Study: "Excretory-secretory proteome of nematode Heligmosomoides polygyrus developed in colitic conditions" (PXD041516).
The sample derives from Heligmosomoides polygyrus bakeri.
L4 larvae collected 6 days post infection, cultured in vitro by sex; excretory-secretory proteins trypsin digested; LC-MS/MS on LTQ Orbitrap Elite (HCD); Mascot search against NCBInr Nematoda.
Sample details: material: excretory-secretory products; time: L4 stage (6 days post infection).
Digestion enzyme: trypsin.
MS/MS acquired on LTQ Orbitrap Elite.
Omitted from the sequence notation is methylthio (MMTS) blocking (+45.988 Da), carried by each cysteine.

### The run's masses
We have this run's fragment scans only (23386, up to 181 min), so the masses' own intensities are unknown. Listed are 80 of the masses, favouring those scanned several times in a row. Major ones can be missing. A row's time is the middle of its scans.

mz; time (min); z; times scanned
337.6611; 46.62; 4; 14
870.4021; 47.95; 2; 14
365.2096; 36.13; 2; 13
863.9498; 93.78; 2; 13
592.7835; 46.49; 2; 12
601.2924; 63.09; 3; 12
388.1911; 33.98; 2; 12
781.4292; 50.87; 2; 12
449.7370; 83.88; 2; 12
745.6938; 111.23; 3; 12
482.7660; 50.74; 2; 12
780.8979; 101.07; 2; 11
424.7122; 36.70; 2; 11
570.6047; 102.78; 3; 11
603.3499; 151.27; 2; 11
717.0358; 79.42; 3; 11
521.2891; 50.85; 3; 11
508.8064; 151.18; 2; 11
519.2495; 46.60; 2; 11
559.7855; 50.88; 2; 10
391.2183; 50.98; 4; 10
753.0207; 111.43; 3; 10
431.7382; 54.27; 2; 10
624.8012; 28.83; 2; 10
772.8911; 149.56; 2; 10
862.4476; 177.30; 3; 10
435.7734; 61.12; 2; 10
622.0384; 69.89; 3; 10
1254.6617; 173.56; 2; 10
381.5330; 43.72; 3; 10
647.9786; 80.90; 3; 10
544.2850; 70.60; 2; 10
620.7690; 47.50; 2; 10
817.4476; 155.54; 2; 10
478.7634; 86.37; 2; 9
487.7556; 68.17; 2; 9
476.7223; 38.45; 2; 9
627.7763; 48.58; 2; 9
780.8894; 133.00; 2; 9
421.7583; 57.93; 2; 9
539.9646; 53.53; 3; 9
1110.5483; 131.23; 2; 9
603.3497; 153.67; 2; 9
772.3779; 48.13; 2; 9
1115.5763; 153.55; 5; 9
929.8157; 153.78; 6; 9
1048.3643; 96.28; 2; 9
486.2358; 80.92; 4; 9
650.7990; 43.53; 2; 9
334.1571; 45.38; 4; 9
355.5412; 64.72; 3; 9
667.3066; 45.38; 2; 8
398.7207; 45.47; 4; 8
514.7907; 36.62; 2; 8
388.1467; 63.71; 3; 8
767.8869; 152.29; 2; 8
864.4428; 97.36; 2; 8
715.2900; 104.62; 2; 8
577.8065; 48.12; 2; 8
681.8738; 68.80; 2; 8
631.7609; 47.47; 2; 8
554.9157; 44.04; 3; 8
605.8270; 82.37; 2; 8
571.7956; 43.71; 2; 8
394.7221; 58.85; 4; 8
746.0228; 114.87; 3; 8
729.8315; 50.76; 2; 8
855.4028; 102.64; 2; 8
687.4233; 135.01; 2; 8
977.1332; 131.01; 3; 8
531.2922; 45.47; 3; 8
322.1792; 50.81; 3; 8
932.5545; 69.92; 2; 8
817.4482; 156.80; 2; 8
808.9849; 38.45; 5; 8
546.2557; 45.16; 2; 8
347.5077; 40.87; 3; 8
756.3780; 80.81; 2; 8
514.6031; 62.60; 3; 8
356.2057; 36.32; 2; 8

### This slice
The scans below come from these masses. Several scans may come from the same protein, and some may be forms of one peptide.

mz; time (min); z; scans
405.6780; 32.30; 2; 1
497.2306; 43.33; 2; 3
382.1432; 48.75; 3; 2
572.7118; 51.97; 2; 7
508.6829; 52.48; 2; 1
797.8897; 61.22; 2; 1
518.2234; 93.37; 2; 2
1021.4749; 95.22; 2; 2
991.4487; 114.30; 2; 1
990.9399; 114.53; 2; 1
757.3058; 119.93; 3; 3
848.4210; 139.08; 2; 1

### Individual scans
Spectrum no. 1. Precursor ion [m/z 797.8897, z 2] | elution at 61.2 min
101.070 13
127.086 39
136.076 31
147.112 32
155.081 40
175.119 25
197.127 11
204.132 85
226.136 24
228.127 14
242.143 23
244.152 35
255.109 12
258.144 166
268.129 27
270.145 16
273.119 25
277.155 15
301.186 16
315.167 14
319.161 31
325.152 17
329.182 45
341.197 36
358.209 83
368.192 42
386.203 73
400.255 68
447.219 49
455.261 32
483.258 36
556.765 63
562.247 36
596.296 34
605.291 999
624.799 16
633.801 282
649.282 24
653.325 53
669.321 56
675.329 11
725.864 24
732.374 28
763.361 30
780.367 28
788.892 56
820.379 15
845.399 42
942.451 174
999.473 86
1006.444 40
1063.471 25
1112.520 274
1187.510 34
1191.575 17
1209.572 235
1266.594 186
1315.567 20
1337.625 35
Candidate peptides:
- SGLAGPP(+15.99)GPP(+15.99)GLDGADGK, fair
Peak identities: 147.112 (y1 +K); 204.132 (y2 +G); 319.161 (y3 +D); 447.219 (y5 +GA); 562.247 (y6 +D); 675.329 (y7 +L); 845.399 (y9 +P(+15.99)G); 942.451 (y10 +P); 999.473 (y11 +G); 1112.520 (y12 +P(+15.99)); 556.765 (y12²⁺); 1209.572 (y13 +P); 605.291 (y13²⁺); 1266.594 (y14 +G); 633.801 (y14²⁺); 1337.625 (y15 +A); 669.321 (y15²⁺); 725.864 (y16²⁺ +L); 258.144 (b3 +SGL); 329.182 (b4 +A); 386.203 (b5 +G); 483.258 (b6 +P); 653.325 (b8 +P(+15.99)G); 624.799 (y14-H2O²⁺); 368.192 (b5-H2O); 301.186 (a4); 358.209 (a5); 455.261 (a6); 127.086 (int. GP-CO); 155.081 (int. GP); 268.129 (int. GPP(+15.99)); 325.152 (int. GPP(+15.99)G)

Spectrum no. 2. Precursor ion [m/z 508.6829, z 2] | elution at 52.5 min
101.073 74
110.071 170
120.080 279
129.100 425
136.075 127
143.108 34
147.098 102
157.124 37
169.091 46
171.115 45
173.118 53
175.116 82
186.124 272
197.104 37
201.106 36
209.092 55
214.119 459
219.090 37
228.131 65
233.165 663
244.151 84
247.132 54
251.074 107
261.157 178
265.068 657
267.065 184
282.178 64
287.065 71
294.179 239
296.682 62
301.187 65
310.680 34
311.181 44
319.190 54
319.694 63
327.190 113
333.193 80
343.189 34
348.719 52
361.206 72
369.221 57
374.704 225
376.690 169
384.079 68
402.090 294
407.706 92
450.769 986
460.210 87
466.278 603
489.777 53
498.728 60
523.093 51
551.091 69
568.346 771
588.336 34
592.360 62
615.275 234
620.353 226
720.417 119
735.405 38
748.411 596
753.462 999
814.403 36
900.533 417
Candidate peptides:
- CDHCPPPR, tentative
Peak identities: 175.116 (y1 +R); 369.221 (y3 +PP); 466.278 (y4 +P); 615.275 (y5 +C); 402.090 (b3 +CDH); 551.091 (b4 +C); 384.079 (b3-H2O); 523.093 (a4); 110.071 (imm(H))

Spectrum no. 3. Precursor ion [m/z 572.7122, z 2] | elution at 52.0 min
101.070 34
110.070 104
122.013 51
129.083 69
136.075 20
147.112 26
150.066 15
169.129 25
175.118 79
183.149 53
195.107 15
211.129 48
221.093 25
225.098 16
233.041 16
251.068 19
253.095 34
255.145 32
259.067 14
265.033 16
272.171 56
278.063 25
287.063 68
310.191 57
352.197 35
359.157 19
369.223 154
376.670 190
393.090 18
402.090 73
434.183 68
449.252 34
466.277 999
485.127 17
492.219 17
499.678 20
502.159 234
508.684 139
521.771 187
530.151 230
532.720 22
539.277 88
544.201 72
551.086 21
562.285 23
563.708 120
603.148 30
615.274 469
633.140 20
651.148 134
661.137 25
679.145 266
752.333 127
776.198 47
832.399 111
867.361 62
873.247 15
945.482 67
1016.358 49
Candidate peptides:
- GACDHCPPPR, firm
Peak identities: 175.118 (y1 +R); 272.171 (y2 +P); 369.223 (y3 +P); 466.277 (y4 +P); 615.274 (y5 +C); 752.333 (y6 +H); 376.670 (y6²⁺); 867.361 (y7 +D); 434.183 (y7²⁺); 1016.358 (y8 +C); 508.684 (y8²⁺); 544.201 (y9²⁺ +A); 278.063 (b3 +GAC); 393.090 (b4 +D); 530.151 (b5 +H); 679.145 (b6 +C); 776.198 (b7 +P); 873.247 (b8 +P); 255.145 (y2-NH3); 352.197 (y3-NH3); 449.252 (y4-NH3); 499.678 (y8-H2O²⁺); 661.137 (b6-H2O); 101.070 (a2); 651.148 (a6); 563.708 (prec-H2O²⁺); 225.098 (int. DH-CO); 253.095 (int. DH); 259.067 (int. HC-CO); 265.033 (int. CD); 287.063 (int. HC); 402.090 (int. CDH); 551.086 (int. CDHC); 110.070 (imm(H))

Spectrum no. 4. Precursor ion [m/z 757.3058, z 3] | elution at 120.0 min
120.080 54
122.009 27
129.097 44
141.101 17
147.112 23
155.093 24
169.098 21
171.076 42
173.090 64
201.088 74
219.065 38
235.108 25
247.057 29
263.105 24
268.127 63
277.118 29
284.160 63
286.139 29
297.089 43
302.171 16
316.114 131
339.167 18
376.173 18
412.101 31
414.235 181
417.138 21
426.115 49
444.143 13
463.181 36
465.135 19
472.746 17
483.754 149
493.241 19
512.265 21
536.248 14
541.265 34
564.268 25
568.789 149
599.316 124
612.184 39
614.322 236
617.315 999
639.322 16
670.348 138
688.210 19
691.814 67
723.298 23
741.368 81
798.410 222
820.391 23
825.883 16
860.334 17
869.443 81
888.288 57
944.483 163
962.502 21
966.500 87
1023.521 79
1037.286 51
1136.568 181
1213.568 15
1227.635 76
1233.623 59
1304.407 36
Candidate peptides:
- AEDFCFECPP(+15.99)GPAGAAGQP(+15.99)GPK, fair
Peak identities: 147.112 (y1 +K); 414.235 (y4 +P(+15.99)GP); 599.316 (y6 +GQ); 670.348 (y7 +A); 798.410 (y9 +GA); 869.443 (y10 +A); 966.500 (y11 +P); 483.754 (y11²⁺); 1023.521 (y12 +G); 512.265 (y12²⁺); 1136.568 (y13 +P(+15.99)); 568.789 (y13²⁺); 1233.623 (y14 +P); 617.315 (y14²⁺); 691.814 (y15²⁺ +C); 201.088 (b2 +AE); 316.114 (b3 +D); 463.181 (b4 +F); 612.184 (b5 +C); 888.288 (b7 +FE); 1037.286 (b8 +C); 1304.407 (b11 +PP(+15.99)G); 284.160 (y3-NH3); 173.090 (a2); 141.101 (int. PA-CO); 169.098 (int. PA); 171.076 (int. P(+15.99)G); 247.057 (int. CP); 268.127 (int. PP(+15.99)G); 277.118 (int. FE); 339.167 (int. P(+15.99)GPA); 412.101 (int. DFC); 426.115 (int. CFE); 444.143 (int. FCF); 493.241 (int. PP(+15.99)GPAG); 120.080 (imm(F))

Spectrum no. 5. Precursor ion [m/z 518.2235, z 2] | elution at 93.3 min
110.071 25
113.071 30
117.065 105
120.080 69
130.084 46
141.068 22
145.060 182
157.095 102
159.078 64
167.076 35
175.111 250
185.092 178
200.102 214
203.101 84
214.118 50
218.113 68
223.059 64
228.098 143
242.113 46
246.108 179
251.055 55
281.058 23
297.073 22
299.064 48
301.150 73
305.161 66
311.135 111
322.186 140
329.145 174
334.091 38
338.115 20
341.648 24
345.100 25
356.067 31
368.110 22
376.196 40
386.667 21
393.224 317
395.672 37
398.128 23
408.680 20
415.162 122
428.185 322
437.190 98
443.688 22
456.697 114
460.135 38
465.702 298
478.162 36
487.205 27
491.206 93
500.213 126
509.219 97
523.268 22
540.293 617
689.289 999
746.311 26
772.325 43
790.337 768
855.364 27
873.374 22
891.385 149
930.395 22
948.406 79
Candidate peptides:
- SGTTCFAFR, firm
Peak identities: 322.186 (y2 +FR); 393.224 (y3 +A); 540.293 (y4 +F); 689.289 (y5 +C); 790.337 (y6 +T); 395.672 (y6²⁺); 891.385 (y7 +T); 948.406 (y8 +G); 145.060 (b2 +SG); 246.108 (b3 +T); 305.161 (y2-NH3); 376.196 (y3-NH3); 523.268 (y4-NH3); 772.325 (y6-H2O); 386.667 (y6-H2O²⁺); 873.374 (y7-H2O); 437.190 (y7-H2O²⁺); 930.395 (y8-H2O); 465.702 (y8-H2O²⁺); 228.098 (b3-H2O); 329.145 (b4-H2O); 117.065 (a2); 218.113 (a3); 509.219 (prec-H2O²⁺); 159.078 (int. GT); 185.092 (int. TT-H2O); 203.101 (int. TT); 297.073 (int. CF); 368.110 (int. CFA); 120.080 (imm(F))

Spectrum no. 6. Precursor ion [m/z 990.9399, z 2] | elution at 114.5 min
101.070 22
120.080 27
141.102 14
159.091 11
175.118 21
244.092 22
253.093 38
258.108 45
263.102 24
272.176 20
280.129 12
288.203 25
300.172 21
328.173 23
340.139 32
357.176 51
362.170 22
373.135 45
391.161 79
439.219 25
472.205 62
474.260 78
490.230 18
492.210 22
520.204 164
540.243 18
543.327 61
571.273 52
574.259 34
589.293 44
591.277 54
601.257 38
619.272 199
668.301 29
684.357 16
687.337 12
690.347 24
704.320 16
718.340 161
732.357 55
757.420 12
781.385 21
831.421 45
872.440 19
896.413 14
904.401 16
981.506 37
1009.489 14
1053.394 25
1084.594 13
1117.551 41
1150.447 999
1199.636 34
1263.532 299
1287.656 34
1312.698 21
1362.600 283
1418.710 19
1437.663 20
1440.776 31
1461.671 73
Candidate peptides:
- FDQEVVIPCAEDDGEIR, firm
Peak identities: 175.118 (y1 +R); 288.203 (y2 +I); 589.293 (y5 +DGE); 704.320 (y6 +D); 904.401 (y8 +AE); 1053.394 (y9 +C); 1150.447 (y10 +P); 1263.532 (y11 +I); 1362.600 (y12 +V); 1461.671 (y13 +V); 263.102 (b2 +FD); 391.161 (b3 +Q); 520.204 (b4 +E); 619.272 (b5 +V); 718.340 (b6 +V); 831.421 (b7 +I); 601.257 (b5-H2O); 492.210 (a4); 591.277 (a5); 690.347 (a6); 244.092 (int. DQ); 258.108 (int. QE); 357.176 (int. QEV); 373.135 (int. DQE); 472.205 (int. DQEV); 101.070 (imm(Q)); 120.080 (imm(F))

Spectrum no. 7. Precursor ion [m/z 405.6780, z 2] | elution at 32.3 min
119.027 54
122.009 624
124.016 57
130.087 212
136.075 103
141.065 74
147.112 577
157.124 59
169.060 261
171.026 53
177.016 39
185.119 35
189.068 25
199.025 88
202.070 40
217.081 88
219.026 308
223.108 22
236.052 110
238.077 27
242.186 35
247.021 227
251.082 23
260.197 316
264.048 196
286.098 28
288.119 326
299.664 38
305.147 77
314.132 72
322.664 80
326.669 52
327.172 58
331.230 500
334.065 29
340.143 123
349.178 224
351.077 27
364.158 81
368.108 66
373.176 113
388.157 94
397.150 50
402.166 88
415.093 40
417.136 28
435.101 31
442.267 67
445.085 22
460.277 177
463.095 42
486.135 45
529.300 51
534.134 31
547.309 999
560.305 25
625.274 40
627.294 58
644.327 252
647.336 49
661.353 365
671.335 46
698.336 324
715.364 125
Candidate peptides:
- CNSEALK, firm
Peak identities: 147.112 (y1 +K); 260.197 (y2 +L); 331.230 (y3 +A); 460.277 (y4 +E); 547.309 (y5 +S); 661.353 (y6 +N); 264.048 (b2 +CN); 351.077 (b3 +S); 130.087 (y1-NH3); 242.186 (y2-H2O); 442.267 (y4-H2O); 529.300 (y5-H2O); 644.327 (y6-NH3); 322.664 (y6-NH3²⁺); 247.021 (b2-NH3); 463.095 (b4-NH3); 534.134 (b5-NH3); 122.009 (a1); 236.052 (a2); 217.081 (int. SE); 288.119 (int. SEA)

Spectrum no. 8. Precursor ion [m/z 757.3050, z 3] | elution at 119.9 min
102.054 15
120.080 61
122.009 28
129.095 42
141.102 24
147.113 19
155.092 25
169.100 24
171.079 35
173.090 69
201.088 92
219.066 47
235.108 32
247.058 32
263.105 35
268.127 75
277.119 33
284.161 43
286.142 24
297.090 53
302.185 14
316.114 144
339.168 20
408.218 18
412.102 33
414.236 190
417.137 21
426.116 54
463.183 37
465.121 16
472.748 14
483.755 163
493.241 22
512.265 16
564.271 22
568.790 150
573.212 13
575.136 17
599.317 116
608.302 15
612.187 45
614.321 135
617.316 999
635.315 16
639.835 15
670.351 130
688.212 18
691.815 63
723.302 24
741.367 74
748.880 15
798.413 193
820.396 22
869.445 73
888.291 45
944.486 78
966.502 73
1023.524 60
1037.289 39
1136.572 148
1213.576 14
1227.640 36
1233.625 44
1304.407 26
Candidate peptides:
- AEDFCFECPP(+15.99)GPAGAAGQP(+15.99)GPK, fair
Peak identities: 147.113 (y1 +K); 414.236 (y4 +P(+15.99)GP); 599.317 (y6 +GQ); 670.351 (y7 +A); 798.413 (y9 +GA); 869.445 (y10 +A); 966.502 (y11 +P); 483.755 (y11²⁺); 1023.524 (y12 +G); 512.265 (y12²⁺); 1136.572 (y13 +P(+15.99)); 568.790 (y13²⁺); 1233.625 (y14 +P); 617.316 (y14²⁺); 691.815 (y15²⁺ +C); 201.088 (b2 +AE); 316.114 (b3 +D); 463.183 (b4 +F); 888.291 (b7 +CFE); 1037.289 (b8 +C); 1304.407 (b11 +PP(+15.99)G); 284.161 (y3-NH3); 173.090 (a2); 235.108 (int. DF-CO); 247.058 (int. CP); 263.105 (int. DF); 277.119 (int. FE); 339.168 (int. P(+15.99)GPA); 412.102 (int. DFC); 426.116 (int. CFE); 493.241 (int. PP(+15.99)GPAG); 102.054 (imm(E)); 120.080 (imm(F))

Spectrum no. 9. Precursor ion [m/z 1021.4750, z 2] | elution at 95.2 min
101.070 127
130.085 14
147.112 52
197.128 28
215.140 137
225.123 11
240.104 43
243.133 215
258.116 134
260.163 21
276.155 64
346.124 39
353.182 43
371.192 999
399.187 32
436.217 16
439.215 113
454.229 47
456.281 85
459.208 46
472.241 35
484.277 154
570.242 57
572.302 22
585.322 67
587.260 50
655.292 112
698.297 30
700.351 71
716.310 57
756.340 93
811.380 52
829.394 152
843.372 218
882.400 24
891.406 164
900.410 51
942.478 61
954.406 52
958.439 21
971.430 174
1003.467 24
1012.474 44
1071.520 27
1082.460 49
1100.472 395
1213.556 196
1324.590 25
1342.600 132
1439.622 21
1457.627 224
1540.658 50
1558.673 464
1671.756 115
Candidate peptides:
- IEQITDEIEQSTSEYEK, firm
Peak identities: 147.112 (y1 +K); 276.155 (y2 +E); 439.215 (y3 +Y); 655.292 (y5 +SE); 756.340 (y6 +T); 843.372 (y7 +S); 971.430 (y8 +Q); 1100.472 (y9 +E); 1213.556 (y10 +I); 1342.600 (y11 +E); 1457.627 (y12 +D); 1558.673 (y13 +T); 1671.756 (y14 +I); 900.410 (y15²⁺ +Q); 243.133 (b2 +IE); 371.192 (b3 +Q); 484.277 (b4 +I); 585.322 (b5 +T); 700.351 (b6 +D); 829.394 (b7 +E); 942.478 (b8 +I); 1071.520 (b9 +E); 130.085 (y1-NH3); 954.406 (y8-NH3); 1082.460 (y9-H2O); 1324.590 (y11-H2O); 1439.622 (y12-H2O); 1540.658 (y13-H2O); 891.406 (y15-H2O²⁺); 225.123 (b2-H2O); 353.182 (b3-H2O); 811.380 (b7-H2O); 215.140 (a2); 456.281 (a4); 1012.474 (prec-H2O²⁺); 346.124 (int. TDE); 459.208 (int. ITDE); 472.241 (int. EQIT); 101.070 (imm(Q))

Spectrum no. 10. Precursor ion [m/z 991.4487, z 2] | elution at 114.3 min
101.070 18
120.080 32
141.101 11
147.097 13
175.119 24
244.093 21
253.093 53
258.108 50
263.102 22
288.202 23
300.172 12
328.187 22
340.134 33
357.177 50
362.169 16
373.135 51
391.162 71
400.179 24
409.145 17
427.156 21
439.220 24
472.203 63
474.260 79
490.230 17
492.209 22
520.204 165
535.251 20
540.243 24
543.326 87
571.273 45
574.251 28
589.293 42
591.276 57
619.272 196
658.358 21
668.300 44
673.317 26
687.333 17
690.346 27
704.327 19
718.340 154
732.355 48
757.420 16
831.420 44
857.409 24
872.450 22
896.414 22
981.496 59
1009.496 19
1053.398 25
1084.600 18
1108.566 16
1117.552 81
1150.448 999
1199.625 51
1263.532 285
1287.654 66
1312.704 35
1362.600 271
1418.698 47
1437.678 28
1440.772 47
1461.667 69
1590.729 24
Candidate peptides:
- FDQEVVIPCAEDDGEIR picked at isotope +1, good
Peak identities: 175.119 (y1 +R); 288.202 (y2 +I); 589.293 (y5 +DGE); 704.327 (y6 +D); 1053.398 (y9 +CAE); 1150.448 (y10 +P); 1263.532 (y11 +I); 1362.600 (y12 +V); 1461.667 (y13 +V); 263.102 (b2 +FD); 391.162 (b3 +Q); 520.204 (b4 +E); 619.272 (b5 +V); 718.340 (b6 +V); 831.420 (b7 +I); 492.209 (a4); 591.276 (a5); 690.346 (a6); 244.093 (int. DQ); 258.108 (int. QE); 328.187 (int. EVV); 357.177 (int. QEV); 373.135 (int. DQE); 472.203 (int. DQEV); 101.070 (imm(Q)); 120.080 (imm(F))

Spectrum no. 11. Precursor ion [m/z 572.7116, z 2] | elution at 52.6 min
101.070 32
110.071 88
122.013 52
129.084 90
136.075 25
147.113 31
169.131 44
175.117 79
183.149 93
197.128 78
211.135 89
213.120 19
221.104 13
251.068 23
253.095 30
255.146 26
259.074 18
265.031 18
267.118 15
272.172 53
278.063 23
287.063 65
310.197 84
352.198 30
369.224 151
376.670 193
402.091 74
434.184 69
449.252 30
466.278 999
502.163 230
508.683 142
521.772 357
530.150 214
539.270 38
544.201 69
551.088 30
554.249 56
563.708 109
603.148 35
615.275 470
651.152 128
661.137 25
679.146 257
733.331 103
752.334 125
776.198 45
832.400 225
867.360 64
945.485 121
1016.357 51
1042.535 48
The same precursor as scan 3. Recurring here: that scan's y5, y6, y6²⁺, y7, y7²⁺, y8, y8²⁺ and y9²⁺.
Candidate peptides:
- GACDHCPPPR, firm
Peak identities: 175.117 (y1 +R); 272.172 (y2 +P); 369.224 (y3 +P); 466.278 (y4 +P); 615.275 (y5 +C); 752.334 (y6 +H); 376.670 (y6²⁺); 867.360 (y7 +D); 434.184 (y7²⁺); 1016.357 (y8 +C); 508.683 (y8²⁺); 544.201 (y9²⁺ +A); 278.063 (b3 +GAC); 530.150 (b5 +DH); 679.146 (b6 +C); 776.198 (b7 +P); 255.146 (y2-NH3); 352.198 (y3-NH3); 449.252 (y4-NH3); 661.137 (b6-H2O); 101.070 (a2); 651.152 (a6); 563.708 (prec-H2O²⁺); 253.095 (int. DH); 265.031 (int. CD); 287.063 (int. HC); 402.091 (int. CDH); 551.088 (int. CDHC); 110.071 (imm(H))

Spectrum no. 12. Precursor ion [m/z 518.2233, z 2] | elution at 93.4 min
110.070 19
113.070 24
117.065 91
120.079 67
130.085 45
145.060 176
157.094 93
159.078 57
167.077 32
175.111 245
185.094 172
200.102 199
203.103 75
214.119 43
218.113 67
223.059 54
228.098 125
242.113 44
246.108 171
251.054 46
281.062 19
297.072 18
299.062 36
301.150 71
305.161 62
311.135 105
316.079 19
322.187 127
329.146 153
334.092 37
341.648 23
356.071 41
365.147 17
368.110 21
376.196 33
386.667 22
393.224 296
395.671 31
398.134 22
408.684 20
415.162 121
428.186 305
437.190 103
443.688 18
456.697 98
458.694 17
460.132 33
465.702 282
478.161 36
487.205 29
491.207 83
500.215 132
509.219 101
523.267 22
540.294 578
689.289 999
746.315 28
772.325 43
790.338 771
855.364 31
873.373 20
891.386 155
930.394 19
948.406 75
Same precursor as scan 5 and at about the same time. Shared peaks include scan 5's y2, y3, y4, y5, y6, y6²⁺, y7 and y8.
Candidate peptides:
- SGTTCFAFR, firm
Peak identities: 322.187 (y2 +FR); 393.224 (y3 +A); 540.294 (y4 +F); 689.289 (y5 +C); 790.338 (y6 +T); 395.671 (y6²⁺); 891.386 (y7 +T); 948.406 (y8 +G); 145.060 (b2 +SG); 246.108 (b3 +T); 305.161 (y2-NH3); 376.196 (y3-NH3); 523.267 (y4-NH3); 772.325 (y6-H2O); 386.667 (y6-H2O²⁺); 873.373 (y7-H2O); 437.190 (y7-H2O²⁺); 930.394 (y8-H2O); 465.702 (y8-H2O²⁺); 228.098 (b3-H2O); 329.146 (b4-H2O); 117.065 (a2); 218.113 (a3); 509.219 (prec-H2O²⁺); 159.078 (int. GT); 185.094 (int. TT-H2O); 203.103 (int. TT); 223.059 (int. TC-CO); 251.054 (int. TC); 297.072 (int. CF); 368.110 (int. CFA); 120.079 (imm(F))

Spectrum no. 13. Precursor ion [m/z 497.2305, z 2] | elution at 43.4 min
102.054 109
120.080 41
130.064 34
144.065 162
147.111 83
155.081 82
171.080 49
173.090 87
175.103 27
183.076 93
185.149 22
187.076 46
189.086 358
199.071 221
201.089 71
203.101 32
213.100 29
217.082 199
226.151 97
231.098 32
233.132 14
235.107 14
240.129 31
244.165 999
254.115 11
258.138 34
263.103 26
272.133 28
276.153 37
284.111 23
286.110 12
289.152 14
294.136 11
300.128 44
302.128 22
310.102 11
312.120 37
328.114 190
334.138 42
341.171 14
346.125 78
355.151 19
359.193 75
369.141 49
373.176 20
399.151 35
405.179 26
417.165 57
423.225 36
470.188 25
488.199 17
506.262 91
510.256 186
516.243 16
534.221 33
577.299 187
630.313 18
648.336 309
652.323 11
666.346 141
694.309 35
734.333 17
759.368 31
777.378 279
Candidate peptides:
- DTEAAFDPK, firm
Peak identities: 147.111 (y1 +K); 244.165 (y2 +P); 359.193 (y3 +D); 506.262 (y4 +F); 577.299 (y5 +A); 289.152 (y5²⁺); 648.336 (y6 +A); 777.378 (y7 +E); 217.082 (b2 +DT); 346.125 (b3 +E); 417.165 (b4 +A); 488.199 (b5 +A); 759.368 (y7-H2O); 199.071 (b2-H2O); 328.114 (b3-H2O); 399.151 (b4-H2O); 470.188 (b5-H2O); 189.086 (a2); 183.076 (int. EA-H2O); 201.089 (int. EA); 203.101 (int. TE-CO); 231.098 (int. TE); 235.107 (int. FD-CO); 263.103 (int. FD); 334.138 (int. AFD); 405.179 (int. AAFD); 102.054 (imm(E)); 120.080 (imm(F))

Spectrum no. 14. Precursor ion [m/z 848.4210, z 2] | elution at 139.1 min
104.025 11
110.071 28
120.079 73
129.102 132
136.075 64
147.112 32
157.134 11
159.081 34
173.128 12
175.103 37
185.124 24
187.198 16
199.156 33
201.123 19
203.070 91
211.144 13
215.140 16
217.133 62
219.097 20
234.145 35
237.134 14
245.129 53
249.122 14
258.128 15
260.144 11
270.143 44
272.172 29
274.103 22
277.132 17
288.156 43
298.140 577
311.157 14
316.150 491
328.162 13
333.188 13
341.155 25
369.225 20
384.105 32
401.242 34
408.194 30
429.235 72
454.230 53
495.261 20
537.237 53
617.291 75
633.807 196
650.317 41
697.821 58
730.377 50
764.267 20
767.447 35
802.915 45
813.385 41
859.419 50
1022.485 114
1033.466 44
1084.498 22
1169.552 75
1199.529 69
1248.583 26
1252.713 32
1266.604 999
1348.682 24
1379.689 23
Candidate peptides:
- DSLIPFYELYGYSK picked at isotope +1, firm
Peak identities: 147.112 (y1 +K); 234.145 (y2 +S); 454.230 (y4 +GY); 617.291 (y5 +Y); 730.377 (y6 +L); 859.419 (y7 +E); 1022.485 (y8 +Y); 1169.552 (y9 +F); 1266.604 (y10 +P); 633.807 (y10²⁺); 1379.689 (y11 +I); 316.150 (b3 +DSL); 429.235 (b4 +I); 129.102 (y1-H2O); 1248.583 (y10-H2O); 298.140 (b3-H2O); 288.156 (a3); 401.242 (a4); 173.128 (int. SL-CO); 201.123 (int. SL); 211.144 (int. IP); 217.133 (int. PF-CO); 245.129 (int. PF); 408.194 (int. PFY); 537.237 (int. PFYE); 650.317 (int. PFYEL); 813.385 (int. PFYELY); 120.079 (imm(F)); 136.075 (imm(Y))

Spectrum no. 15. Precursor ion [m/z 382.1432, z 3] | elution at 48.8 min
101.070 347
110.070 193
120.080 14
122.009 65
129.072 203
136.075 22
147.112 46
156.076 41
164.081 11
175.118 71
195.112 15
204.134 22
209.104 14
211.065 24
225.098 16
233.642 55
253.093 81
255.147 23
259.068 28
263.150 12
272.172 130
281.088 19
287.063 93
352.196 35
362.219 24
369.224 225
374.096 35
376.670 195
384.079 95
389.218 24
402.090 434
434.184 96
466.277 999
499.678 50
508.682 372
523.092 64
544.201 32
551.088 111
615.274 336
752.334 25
The same neutral mass as scan 11, at another charge, but 4 min earlier. The peaks in common include scan 11's y3, y4, y5, y6, y6²⁺, y7²⁺, y8²⁺ and y9²⁺.
Candidate peptides:
- GACDHCPPPR, firm
Peak identities: 175.118 (y1 +R); 272.172 (y2 +P); 369.224 (y3 +P); 466.277 (y4 +P); 233.642 (y4²⁺); 615.274 (y5 +C); 752.334 (y6 +H); 376.670 (y6²⁺); 434.184 (y7²⁺ +D); 508.682 (y8²⁺ +C); 544.201 (y9²⁺ +A); 255.147 (y2-NH3); 352.196 (y3-NH3); 499.678 (y8-H2O²⁺); 101.070 (a2); 195.112 (int. PP); 225.098 (int. DH-CO); 253.093 (int. DH); 259.068 (int. HC-CO); 287.063 (int. HC); 402.090 (int. CDH); 551.088 (int. CDHC); 110.070 (imm(H))

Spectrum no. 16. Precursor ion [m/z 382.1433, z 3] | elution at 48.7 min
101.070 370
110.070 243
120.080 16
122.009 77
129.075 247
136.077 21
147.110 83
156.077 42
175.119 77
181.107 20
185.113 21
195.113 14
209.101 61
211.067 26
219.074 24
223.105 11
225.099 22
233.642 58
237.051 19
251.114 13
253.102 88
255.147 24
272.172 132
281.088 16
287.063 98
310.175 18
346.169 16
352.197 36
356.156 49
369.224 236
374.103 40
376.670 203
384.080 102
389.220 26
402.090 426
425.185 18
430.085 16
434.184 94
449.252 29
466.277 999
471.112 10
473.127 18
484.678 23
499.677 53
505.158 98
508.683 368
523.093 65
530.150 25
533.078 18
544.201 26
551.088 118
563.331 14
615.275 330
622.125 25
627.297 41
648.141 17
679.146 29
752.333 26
The same precursor as scan 15 and at about the same time. The peaks in common include that scan's y4, y4²⁺, y5, y6, y6²⁺, y7²⁺, y8²⁺ and y9²⁺.
Candidate peptides:
- GACDHCPPPR, firm
Peak identities: 175.119 (y1 +R); 272.172 (y2 +P); 369.224 (y3 +P); 466.277 (y4 +P); 233.642 (y4²⁺); 615.275 (y5 +C); 752.333 (y6 +H); 376.670 (y6²⁺); 434.184 (y7²⁺ +D); 508.683 (y8²⁺ +C); 544.201 (y9²⁺ +A); 530.150 (b5); 679.146 (b6 +C); 255.147 (y2-NH3); 352.197 (y3-NH3); 449.252 (y4-NH3); 499.677 (y8-H2O²⁺); 101.070 (a2); 195.113 (int. PP); 287.063 (int. HC); 402.090 (int. CDH); 473.127 (int. ACDH); 551.088 (int. CDHC); 110.070 (imm(H))

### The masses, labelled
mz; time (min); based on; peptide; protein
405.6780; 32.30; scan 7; CNSEALK; Ground-like domain-containing protein (A0A183G7B0)
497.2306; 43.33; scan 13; DTEAAFDPK; Ground-like domain-containing protein (A0A183G7B0)
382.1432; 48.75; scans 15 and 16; GACDHCPPPR; Col_cuticle_N domain-containing protein (A0A183GDS4)
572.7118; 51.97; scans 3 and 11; GACDHCPPPR; Col_cuticle_N domain-containing protein (A0A183GDS4)
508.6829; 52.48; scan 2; CDHCPPPR (uncertain); Col_cuticle_N domain-containing protein (A0A183GDS4), if the peptide is right
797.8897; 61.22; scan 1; SGLAGPP(+15.99)GPP(+15.99)GLDGADGK (uncertain); a variant or close relative of Col_cuticle_N domain-containing protein (A0A183GDS4), if the peptide is right
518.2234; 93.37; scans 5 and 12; SGTTCFAFR; Ground-like domain-containing protein (A0A183G7B0)
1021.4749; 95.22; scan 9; IEQITDEIEQSTSEYEK; Heat shock protein 60 (A0A183FJW2)
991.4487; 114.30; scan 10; FDQEVVIPCAEDDGEIR picked at isotope +1; Glucosamine 6-phosphate N-acetyltransferase (A0A183FKK1)
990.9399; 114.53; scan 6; FDQEVVIPCAEDDGEIR; Glucosamine 6-phosphate N-acetyltransferase (A0A183FKK1)
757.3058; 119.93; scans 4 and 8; AEDFCFECPP(+15.99)GPAGAAGQP(+15.99)GPK (uncertain); Col_cuticle_N domain-containing protein (A0A183GDS4), if the peptide is right
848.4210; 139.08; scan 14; DSLIPFYELYGYSK picked at isotope +1; Glucosamine 6-phosphate N-acetyltransferase (A0A183FKK1)

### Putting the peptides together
- Scans 5, 7, 12 and 13: 3 peptides of Ground-like domain-containing protein (HPBE_LOCUS17655, A0A183G7B0). These scans cover residues 150-165 and 219-227 of its 230 residues.
- Scans 6, 10 and 14: 2 peptides of Glucosamine 6-phosphate N-acetyltransferase (HPBE_LOCUS7682, A0A183FKK1). These scans cover residues 175-188 and 199-215 of its 220 residues.